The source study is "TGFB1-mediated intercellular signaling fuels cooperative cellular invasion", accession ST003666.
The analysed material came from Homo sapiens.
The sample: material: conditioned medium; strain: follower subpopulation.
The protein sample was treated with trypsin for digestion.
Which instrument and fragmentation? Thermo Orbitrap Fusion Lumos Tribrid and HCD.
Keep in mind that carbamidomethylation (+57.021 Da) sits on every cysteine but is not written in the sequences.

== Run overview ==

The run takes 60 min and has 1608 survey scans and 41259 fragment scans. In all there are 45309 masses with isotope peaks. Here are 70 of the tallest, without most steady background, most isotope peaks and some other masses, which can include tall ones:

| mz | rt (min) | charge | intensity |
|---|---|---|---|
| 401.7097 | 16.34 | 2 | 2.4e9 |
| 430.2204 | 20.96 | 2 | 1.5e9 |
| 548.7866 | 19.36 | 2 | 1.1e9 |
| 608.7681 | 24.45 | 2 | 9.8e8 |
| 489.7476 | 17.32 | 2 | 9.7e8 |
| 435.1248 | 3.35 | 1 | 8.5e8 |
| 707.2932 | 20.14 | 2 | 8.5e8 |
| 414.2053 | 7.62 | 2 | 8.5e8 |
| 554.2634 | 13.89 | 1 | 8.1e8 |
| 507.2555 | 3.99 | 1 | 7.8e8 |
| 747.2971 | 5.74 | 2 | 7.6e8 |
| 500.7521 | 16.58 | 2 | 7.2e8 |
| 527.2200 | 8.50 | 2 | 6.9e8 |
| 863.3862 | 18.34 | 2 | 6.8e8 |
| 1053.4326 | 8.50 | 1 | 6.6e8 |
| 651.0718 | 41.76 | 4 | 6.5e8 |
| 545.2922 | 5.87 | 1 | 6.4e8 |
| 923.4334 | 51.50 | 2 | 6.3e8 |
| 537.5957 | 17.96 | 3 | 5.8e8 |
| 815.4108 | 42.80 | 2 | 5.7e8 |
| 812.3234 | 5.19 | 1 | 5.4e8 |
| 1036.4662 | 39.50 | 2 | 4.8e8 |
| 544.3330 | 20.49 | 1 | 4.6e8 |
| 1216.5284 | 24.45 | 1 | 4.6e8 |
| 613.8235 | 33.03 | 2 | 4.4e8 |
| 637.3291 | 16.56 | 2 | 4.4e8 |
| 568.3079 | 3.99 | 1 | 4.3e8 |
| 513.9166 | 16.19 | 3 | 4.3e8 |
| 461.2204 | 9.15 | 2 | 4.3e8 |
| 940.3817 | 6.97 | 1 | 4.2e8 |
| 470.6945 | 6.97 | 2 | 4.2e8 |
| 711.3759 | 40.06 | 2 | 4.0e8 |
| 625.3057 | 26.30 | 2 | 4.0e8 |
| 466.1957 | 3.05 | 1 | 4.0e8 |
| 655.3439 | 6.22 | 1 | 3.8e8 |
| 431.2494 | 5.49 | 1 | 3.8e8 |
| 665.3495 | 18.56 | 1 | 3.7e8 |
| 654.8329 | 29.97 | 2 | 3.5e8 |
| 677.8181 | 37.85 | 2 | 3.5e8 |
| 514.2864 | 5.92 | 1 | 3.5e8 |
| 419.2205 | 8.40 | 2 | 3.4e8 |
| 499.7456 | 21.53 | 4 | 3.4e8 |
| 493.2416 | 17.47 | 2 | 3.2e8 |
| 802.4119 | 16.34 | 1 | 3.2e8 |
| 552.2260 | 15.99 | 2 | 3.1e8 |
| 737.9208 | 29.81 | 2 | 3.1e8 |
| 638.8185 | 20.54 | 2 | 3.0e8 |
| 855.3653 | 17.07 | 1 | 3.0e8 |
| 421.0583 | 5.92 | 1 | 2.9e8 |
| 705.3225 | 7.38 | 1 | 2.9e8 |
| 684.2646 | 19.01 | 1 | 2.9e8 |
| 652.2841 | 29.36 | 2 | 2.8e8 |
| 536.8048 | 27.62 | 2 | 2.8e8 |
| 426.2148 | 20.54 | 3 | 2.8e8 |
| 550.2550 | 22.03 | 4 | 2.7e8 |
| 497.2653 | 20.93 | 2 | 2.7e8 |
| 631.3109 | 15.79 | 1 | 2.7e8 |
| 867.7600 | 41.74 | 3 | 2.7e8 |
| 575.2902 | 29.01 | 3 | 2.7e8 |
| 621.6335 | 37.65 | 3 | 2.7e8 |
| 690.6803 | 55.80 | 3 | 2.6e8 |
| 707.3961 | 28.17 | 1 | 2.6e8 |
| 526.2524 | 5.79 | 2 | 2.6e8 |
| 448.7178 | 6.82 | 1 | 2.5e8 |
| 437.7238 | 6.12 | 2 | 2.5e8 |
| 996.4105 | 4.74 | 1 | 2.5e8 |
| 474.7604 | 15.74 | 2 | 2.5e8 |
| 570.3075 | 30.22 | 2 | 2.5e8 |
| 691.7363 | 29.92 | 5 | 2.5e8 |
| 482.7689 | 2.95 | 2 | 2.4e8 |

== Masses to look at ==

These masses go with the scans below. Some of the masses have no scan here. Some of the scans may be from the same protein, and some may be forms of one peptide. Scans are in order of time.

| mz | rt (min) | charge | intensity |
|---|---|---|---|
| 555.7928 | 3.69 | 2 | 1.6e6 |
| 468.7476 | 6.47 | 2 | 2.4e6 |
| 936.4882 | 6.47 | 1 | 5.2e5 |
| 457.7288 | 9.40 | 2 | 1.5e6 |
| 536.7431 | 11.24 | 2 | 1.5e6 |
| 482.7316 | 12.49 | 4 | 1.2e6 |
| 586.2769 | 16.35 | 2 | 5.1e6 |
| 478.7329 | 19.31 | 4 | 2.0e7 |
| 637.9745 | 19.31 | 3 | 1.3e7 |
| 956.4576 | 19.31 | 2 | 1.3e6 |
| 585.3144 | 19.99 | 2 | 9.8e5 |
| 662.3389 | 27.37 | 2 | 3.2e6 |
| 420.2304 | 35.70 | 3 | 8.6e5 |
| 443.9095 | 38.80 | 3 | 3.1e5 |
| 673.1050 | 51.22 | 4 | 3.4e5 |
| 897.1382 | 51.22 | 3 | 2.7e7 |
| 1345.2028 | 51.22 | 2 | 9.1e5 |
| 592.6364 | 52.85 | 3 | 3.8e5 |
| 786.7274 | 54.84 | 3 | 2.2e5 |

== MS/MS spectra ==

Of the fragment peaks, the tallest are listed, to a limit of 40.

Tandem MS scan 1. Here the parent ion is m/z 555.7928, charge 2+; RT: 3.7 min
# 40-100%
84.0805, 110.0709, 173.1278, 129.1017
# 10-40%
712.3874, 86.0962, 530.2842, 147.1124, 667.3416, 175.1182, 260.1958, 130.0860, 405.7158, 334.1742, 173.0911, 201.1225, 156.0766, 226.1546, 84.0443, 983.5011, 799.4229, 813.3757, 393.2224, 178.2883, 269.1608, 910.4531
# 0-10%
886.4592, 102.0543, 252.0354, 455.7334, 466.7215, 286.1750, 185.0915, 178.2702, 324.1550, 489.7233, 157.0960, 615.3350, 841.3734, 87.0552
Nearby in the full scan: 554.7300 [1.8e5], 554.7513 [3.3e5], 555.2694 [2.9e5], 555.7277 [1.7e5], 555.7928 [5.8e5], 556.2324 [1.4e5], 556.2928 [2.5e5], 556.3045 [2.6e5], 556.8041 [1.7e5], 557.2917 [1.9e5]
Top hit: SLSGVHHFAR 0.99
Source protein: Calsyntenin-1 (CLSTN1, O94985)
Peak annotations:
immonium H 110.0709
a2 173.1278
immonium L/I 86.0962
y4 530.2842
y5 667.3416
y1 175.1182
y5^2+ 334.1742
b2 201.1225
y3 393.2224
y8 910.4531
y8^2+ 455.7334

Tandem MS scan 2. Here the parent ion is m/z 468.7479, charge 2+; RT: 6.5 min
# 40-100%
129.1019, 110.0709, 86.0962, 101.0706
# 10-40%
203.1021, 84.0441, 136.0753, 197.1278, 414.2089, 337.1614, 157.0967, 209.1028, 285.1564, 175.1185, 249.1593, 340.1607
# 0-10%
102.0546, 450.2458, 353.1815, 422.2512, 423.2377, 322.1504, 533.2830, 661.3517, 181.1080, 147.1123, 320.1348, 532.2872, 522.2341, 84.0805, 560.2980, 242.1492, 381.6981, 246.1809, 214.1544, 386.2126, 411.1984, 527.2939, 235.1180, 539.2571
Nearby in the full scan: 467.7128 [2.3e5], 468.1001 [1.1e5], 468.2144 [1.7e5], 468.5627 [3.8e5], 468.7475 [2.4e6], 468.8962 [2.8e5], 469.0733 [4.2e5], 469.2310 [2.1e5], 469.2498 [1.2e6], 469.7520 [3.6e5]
Top hit: GVQIQAHPS 0.99
Source protein: Calsyntenin-1 (CLSTN1, O94985)
Peak annotations:
a2 129.1019
immonium H 110.0709
immonium L/I 86.0962
immonium Q 101.0706
y2 203.1021
immonium Q-NH3 84.0441
internal-QAH 337.1614
b2 157.0967
internal-AH 209.1028
b3 285.1564
y3 340.1607
internal-IQAH 450.2458
y3-H2O 322.1504
internal-AH-CO 181.1080
y5-NH3 522.2341
internal-QI 242.1492
y7-H2O^2+ 381.6981
internal-QI-CO 214.1544
y4 411.1984
internal-HP 235.1180
y5 539.2571

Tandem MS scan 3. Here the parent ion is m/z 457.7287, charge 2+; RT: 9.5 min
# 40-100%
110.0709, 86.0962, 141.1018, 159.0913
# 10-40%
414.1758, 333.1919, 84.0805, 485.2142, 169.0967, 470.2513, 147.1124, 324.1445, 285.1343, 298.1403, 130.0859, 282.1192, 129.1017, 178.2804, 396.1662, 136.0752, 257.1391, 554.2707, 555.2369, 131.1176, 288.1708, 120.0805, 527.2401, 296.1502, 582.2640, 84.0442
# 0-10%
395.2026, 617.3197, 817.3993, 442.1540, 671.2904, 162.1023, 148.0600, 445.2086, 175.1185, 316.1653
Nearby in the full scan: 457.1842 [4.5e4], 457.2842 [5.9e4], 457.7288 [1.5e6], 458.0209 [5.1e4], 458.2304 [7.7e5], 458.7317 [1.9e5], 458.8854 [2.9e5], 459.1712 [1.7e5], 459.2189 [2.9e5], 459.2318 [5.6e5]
Top hit: PAEFHWK 0.99
Source protein: Calsyntenin-1 (CLSTN1, O94985) (or a close relative)
Peak annotations:
immonium H 110.0709
a2 141.1018
immonium W 159.0913
internal-EFH 414.1758
y2 333.1919
immonium K-NH3 84.0805
internal-AEFH 485.2142
b2 169.0967
y3 470.2513
y1 147.1124
internal-HW 324.1445
internal-FH 285.1343
b3 298.1403
y1-NH3 130.0859
y1-H2O 129.1017
internal-EFH-H2O 396.1662
internal-FH-CO 257.1391
a5 554.2707
immonium F 120.0805
internal-HW-CO 296.1502
b5 582.2640
immonium E-H2O 84.0442
y4 617.3197
y6 817.3993
b4 445.2086
y2-NH3 316.1653

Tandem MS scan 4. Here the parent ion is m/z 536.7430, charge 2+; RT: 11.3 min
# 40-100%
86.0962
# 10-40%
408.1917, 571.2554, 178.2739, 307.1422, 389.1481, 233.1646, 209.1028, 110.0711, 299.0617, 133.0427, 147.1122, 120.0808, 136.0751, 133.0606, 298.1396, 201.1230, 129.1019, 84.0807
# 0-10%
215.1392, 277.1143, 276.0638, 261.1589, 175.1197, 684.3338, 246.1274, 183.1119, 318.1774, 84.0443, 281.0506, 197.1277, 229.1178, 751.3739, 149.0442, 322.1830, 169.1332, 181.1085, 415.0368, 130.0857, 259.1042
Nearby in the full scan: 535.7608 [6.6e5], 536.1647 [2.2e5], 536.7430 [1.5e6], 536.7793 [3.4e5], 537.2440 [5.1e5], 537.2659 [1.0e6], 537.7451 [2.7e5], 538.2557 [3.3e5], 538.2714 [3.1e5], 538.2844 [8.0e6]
Top hit: IDCLYTCK 0.99
Source protein: Calsyntenin-1 (CLSTN1, O94985)
Peak annotations:
immonium L/I 86.0962
y3 408.1917
y4 571.2554
y2 307.1422
b3 389.1481
immonium C(cam) 133.0427
y1 147.1122
immonium Y 136.0751
a2 201.1230
y1-H2O 129.1019
immonium K-NH3 84.0807
internal-DC 276.0638
y5 684.3338
b2 229.1178
y1-NH3 130.0857

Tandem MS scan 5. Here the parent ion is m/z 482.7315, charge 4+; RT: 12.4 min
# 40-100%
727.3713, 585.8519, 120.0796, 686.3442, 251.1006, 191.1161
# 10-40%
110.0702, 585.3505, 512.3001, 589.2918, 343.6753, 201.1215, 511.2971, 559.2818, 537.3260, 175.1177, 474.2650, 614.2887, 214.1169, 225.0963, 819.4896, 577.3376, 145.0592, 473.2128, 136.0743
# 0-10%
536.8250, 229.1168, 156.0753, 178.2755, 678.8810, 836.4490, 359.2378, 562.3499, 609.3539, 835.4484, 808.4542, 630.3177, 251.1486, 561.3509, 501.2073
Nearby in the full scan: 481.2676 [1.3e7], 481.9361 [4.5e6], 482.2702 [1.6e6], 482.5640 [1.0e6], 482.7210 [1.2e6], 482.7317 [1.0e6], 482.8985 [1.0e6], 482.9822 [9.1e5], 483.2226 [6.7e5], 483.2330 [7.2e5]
Top hit: none found

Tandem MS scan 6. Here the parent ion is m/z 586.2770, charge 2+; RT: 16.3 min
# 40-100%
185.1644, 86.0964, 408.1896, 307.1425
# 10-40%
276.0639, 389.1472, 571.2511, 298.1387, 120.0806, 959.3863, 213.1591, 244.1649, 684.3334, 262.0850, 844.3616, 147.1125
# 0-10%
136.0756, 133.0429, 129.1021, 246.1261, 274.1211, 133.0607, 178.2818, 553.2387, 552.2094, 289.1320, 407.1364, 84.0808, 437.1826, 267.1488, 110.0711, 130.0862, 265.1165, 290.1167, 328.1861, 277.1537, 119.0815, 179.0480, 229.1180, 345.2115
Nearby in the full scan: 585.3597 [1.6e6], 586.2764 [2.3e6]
Compared with scan 4, the neutral mass is about 99.07 Da heavier. Shared peaks include that scan's y1, y2, y3, y4 and y5. Moved by the same mass: that scan's b2 to 328.1861 (b3 here).
Top hit: VIDCLYTCK 0.99
Source protein: Calsyntenin-1 (CLSTN1, O94985)
Peak annotations:
a2 185.1644
immonium L/I 86.0964
y3 408.1896
y2 307.1425
internal-DC 276.0639
internal-IDC 389.1472
y4 571.2511
y7 959.3863
b2 213.1591
y5 684.3334
internal-TC 262.0850
y6 844.3616
y1 147.1125
immonium Y 136.0756
immonium C(cam) 133.0429
y1-H2O 129.1021
internal-CL-CO 246.1261
internal-CL 274.1211
y4-H2O 553.2387
internal-DCLY 552.2094
y2-H2O 289.1320
immonium K-NH3 84.0808
internal-CLY 437.1826
y1-NH3 130.0862
internal-YT 265.1165
y2-NH3 290.1167
b3 328.1861
internal-LY 277.1537
internal-ID 229.1180

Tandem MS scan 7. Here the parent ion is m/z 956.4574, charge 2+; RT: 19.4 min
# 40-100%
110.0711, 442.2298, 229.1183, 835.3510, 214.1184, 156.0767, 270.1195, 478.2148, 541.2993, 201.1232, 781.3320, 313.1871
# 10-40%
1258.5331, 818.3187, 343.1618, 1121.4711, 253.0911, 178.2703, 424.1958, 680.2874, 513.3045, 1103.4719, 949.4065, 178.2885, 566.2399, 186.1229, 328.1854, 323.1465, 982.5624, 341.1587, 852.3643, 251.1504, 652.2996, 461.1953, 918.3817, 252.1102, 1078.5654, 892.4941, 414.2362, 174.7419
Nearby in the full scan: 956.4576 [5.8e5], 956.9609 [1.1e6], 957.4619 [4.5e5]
Top hit: VEVNVIHTANPMEHANH 0.99
Source protein: Calsyntenin-1 (CLSTN1, O94985)
Peak annotations:
immonium H 110.0711
b4 442.2298
b2 229.1183
y7 835.3510
internal-VN 214.1184
y1 156.0767
y2 270.1195
y4 478.2148
b5 541.2993
a2 201.1232
internal-VNV 313.1871
y11 1258.5331
y7-NH3 818.3187
internal-EVN 343.1618
y10 1121.4711
y2-NH3 253.0911
internal-HTAN 424.1958
a5 513.3045
y10-H2O 1103.4719
y8 949.4065
internal-PMEHA 566.2399
internal-VN-CO 186.1229
b3 328.1854
y3-H2O 323.1465
y3 341.1587
internal-IH 251.1504
y4-NH3 461.1953
y2-H2O 252.1102
b8 892.4941
a4 414.2362

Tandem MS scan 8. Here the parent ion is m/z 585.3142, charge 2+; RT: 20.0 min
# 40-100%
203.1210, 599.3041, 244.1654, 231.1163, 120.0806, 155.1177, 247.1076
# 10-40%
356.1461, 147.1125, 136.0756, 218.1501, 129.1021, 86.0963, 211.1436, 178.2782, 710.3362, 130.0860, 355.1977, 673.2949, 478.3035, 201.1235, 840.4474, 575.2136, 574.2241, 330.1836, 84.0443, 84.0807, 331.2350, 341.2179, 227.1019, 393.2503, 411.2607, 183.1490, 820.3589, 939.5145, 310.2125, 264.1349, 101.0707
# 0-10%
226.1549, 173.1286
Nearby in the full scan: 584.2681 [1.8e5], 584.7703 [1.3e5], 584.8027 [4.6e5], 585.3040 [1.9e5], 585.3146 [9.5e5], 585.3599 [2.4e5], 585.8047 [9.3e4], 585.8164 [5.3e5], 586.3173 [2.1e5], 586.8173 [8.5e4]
Top hit: VMVLQPEEPK 0.99
Source protein: Calsyntenin-1 (CLSTN1, O94985)
Peak annotations:
a2 203.1210
y5 599.3041
y2 244.1654
b2 231.1163
internal-PEE 356.1461
y1 147.1125
y1-H2O 129.1021
immonium L/I 86.0963
y6-NH3 710.3362
y1-NH3 130.0860
y3-H2O 355.1977
y7 840.4474
b3 330.1836
immonium E-H2O 84.0443
immonium K-NH3 84.0807
internal-VLQ 341.2179
internal-PE 227.1019
y8 939.5145
immonium Q 101.0707
y2-H2O 226.1549

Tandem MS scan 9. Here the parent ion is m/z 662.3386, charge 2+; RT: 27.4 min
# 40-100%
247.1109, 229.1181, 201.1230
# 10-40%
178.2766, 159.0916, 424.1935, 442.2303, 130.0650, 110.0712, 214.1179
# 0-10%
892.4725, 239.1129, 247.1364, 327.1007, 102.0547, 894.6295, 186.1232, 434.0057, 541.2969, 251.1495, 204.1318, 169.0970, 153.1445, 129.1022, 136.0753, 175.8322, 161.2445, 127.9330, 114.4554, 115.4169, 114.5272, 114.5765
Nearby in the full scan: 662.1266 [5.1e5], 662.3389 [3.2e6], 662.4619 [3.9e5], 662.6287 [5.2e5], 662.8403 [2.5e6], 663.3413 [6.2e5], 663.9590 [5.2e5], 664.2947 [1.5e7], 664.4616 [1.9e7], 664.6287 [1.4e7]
Compared with scan 7, this peptide measures about 588.24 Da lighter. Recurring here: that scan's b2, b4 and b5. Shifted by that mass: scan 7's y7 to 247.1109 (y2 here).
Top hit: VEVNVIHTANPM 0.80
Source protein: Calsyntenin-1 (CLSTN1, O94985), if the peptide is right
Peak annotations:
y2 247.1109
b2 229.1181
a2 201.1230
internal-HTAN 424.1935
b4 442.2303
immonium H 110.0712
internal-VN 214.1179
internal-HT 239.1129
immonium E 102.0547
internal-VN-CO 186.1232
b5 541.2969
internal-IH 251.1495

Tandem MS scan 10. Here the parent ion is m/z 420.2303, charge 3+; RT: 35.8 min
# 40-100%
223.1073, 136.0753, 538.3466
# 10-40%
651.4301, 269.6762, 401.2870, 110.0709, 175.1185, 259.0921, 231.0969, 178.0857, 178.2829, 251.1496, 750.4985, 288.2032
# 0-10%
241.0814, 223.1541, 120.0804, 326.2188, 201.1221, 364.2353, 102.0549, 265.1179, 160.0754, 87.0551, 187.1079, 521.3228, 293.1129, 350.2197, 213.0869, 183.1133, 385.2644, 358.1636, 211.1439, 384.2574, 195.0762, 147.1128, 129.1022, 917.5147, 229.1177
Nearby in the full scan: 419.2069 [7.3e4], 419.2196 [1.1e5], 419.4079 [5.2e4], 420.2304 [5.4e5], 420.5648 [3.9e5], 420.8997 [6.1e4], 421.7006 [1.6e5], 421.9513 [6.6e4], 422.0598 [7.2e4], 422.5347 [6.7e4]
Top hit: SYEEVLHLLR 0.99
Source protein: Calsyntenin-1 (CLSTN1, O94985)
Peak annotations:
a2 223.1073
immonium Y 136.0753
y4 538.3466
y5 651.4301
y4^2+ 269.6762
y3 401.2870
immonium H 110.0709
y1 175.1185
internal-EE 259.0921
internal-EE-CO 231.0969
internal-LH 251.1496
y6 750.4985
y2 288.2032
internal-EE-H2O 241.0814
internal-LH-CO 223.1541
y5^2+ 326.2188
internal-EV-CO 201.1221
internal-LHL 364.2353
immonium E 102.0549
internal-YE-CO 265.1179
y4-NH3 521.3228
internal-YE 293.1129
internal-VLH 350.2197
internal-EEV 358.1636
y3-NH3 384.2574
internal-EV 229.1177

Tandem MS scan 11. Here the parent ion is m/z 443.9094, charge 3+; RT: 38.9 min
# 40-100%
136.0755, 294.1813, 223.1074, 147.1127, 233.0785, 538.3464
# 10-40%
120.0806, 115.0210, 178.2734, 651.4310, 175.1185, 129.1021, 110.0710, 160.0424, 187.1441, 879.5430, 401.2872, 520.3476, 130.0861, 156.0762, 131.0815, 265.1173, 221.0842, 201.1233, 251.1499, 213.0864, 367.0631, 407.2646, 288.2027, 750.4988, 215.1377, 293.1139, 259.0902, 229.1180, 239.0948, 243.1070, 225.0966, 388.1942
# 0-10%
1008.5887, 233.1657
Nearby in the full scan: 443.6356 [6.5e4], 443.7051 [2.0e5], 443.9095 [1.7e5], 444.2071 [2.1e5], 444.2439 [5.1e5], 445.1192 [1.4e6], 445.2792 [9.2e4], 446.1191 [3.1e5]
Against scan 10, this peptide measures about 71.04 Da heavier. Shared peaks include scan 10's y1, y2, y3, y4, y5 and y6.
Top hit: ASYEEVLHLLR 0.99
Source protein: Calsyntenin-1 (CLSTN1, O94985)
Peak annotations:
immonium Y 136.0755
y4 538.3464
y5 651.4310
y1 175.1185
immonium H 110.0710
y7 879.5430
y3 401.2872
a2 131.0815
y2 288.2027
y6 750.4988
y8 1008.5887

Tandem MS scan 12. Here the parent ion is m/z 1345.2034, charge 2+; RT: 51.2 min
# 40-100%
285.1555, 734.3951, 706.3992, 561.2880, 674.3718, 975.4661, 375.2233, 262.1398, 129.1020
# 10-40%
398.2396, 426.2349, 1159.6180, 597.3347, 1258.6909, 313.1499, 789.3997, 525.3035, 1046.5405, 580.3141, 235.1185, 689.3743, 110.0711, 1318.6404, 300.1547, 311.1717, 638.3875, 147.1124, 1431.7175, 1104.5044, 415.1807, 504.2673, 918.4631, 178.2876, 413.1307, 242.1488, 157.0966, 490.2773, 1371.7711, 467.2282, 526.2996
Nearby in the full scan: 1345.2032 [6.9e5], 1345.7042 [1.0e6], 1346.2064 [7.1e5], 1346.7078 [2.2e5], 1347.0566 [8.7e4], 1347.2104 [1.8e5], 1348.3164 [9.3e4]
Top hit: GVQIQAHPSQLVLTLEGEDLGELDK 0.99
Source protein: Calsyntenin-1 (CLSTN1, O94985)
Peak annotations:
b3 285.1555
b7 734.3951
a7 706.3992
y5 561.2880
y6 674.3718
y9 975.4661
y3 375.2233
y2 262.1398
a2 129.1020
b4 398.2396
internal-PSQL 426.2349
b11 1159.6180
b6 597.3347
b12 1258.6909
internal-PSQ 313.1499
y7 789.3997
internal-PSQLV 525.3035
b10 1046.5405
b6-NH3 580.3141
internal-HP 235.1185
immonium H 110.0711
y12 1318.6404
internal-LEG 300.1547
internal-PSQLVL 638.3875
y1 147.1124
y13 1431.7175
y10 1104.5044
internal-GEDL 415.1807
y4 504.2673
internal-QI 242.1488
b2 157.0966
b13 1371.7711
b5 526.2996

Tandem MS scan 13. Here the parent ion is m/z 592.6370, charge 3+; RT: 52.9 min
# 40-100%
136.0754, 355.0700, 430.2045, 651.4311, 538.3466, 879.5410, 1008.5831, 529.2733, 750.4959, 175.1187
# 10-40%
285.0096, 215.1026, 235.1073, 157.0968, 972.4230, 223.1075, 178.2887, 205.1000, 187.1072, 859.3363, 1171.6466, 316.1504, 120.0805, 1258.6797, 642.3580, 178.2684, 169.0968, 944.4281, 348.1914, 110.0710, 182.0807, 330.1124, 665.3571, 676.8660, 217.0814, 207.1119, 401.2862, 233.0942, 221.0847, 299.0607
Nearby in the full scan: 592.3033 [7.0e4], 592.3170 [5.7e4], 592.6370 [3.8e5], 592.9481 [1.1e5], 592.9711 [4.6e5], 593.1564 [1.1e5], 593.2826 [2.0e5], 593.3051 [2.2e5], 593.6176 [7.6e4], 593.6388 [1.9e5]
Against scan 11, this peptide measures about 446.18 Da heavier. Shared peaks include that scan's y1, y3, y4, y5, y6, y7 and y8.
Top hit: VDTMASYEEVLHLLR 0.99
Source protein: Calsyntenin-1 (CLSTN1, O94985)
Peak annotations:
immonium Y 136.0754
y5 651.4311
y4 538.3466
y7 879.5410
y8 1008.5831
y6 750.4959
y1 175.1187
b2 215.1026
internal-TM-CO 205.1000
a2 187.1072
y9 1171.6466
b3 316.1504
y10 1258.6797
immonium H 110.0710
y11^2+ 665.3571
internal-DT 217.0814
y3 401.2862
internal-TM 233.0942

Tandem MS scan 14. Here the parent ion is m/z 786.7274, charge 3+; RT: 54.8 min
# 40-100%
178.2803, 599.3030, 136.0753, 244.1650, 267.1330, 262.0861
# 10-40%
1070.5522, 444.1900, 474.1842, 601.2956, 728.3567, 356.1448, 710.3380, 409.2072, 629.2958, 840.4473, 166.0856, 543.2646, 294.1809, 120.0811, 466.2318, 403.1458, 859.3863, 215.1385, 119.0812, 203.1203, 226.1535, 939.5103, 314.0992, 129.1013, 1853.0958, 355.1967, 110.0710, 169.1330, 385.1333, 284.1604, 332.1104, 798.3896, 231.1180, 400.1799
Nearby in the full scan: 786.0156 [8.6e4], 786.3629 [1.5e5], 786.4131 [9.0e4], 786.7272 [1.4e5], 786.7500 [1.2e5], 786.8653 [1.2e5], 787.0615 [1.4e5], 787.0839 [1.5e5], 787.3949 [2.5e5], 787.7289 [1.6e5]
Relative to scan 8, this peptide measures about 1188.55 Da heavier. The peaks in common include that scan's y2, y5, y7 and y8.
Top hit: TCISVPPVDGYVMVLQPEEPK 0.90
Source protein: Calsyntenin-1 (CLSTN1, O94985)
Peak annotations:
y5 599.3030
immonium Y 136.0753
y2 244.1650
b2 262.0861
y9 1070.5522
b4-H2O 444.1900
internal-PEE 356.1448
y6-NH3 710.3380
internal-PPVD 409.2072
internal-PPVDGY 629.2958
y7 840.4473
b5-H2O 543.2646
internal-VPP 294.1809
internal-PPVDG 466.2318
y2-H2O 226.1535
y8 939.5103
y1-H2O 129.1013
y3-H2O 355.1967
internal-SVP 284.1604

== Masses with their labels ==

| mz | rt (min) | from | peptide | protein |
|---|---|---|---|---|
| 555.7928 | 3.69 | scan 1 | SLSGVHHFAR | CLSTN1 |
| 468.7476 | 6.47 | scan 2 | GVQIQAHPS | CLSTN1 |
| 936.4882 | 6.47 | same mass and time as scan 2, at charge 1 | GVQIQAHPS | CLSTN1 |
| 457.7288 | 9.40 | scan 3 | PAEFHWK | CLSTN1 (or a close relative) |
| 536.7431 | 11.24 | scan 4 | IDCLYTCK | CLSTN1 |
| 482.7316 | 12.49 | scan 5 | unknown | - |
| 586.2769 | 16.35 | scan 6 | VIDCLYTCK | CLSTN1 |
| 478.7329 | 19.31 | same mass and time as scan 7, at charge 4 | VEVNVIHTANPMEHANH | CLSTN1 |
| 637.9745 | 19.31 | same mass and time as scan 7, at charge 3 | VEVNVIHTANPMEHANH | CLSTN1 |
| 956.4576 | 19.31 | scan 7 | VEVNVIHTANPMEHANH | CLSTN1 |
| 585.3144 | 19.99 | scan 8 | VMVLQPEEPK | CLSTN1 |
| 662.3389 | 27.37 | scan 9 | VEVNVIHTANPM (uncertain) | CLSTN1, if the peptide is right |
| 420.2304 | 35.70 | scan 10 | SYEEVLHLLR | CLSTN1 |
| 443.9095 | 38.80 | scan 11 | ASYEEVLHLLR | CLSTN1 |
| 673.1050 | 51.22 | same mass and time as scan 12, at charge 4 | GVQIQAHPSQLVLTLEGEDLGELDK | CLSTN1 |
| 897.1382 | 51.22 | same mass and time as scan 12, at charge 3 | GVQIQAHPSQLVLTLEGEDLGELDK | CLSTN1 |
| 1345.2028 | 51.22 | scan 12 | GVQIQAHPSQLVLTLEGEDLGELDK | CLSTN1 |
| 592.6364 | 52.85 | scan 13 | VDTMASYEEVLHLLR | CLSTN1 |
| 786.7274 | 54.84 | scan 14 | TCISVPPVDGYVMVLQPEEPK | CLSTN1 |

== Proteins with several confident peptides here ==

- Scans 1, 2, 3, 4, 6, 7, 8, 10, 11, 12, 13 and 14: 12 peptides of Calsyntenin-1 (CLSTN1, O94985). These scans cover residues 443-449, 554-562, 576-600, 634-654, 656-665, 762-776 and 808-824 of its 981 residues. 1 of the peptides could also come from a close relative. Scan 9 may belong here too.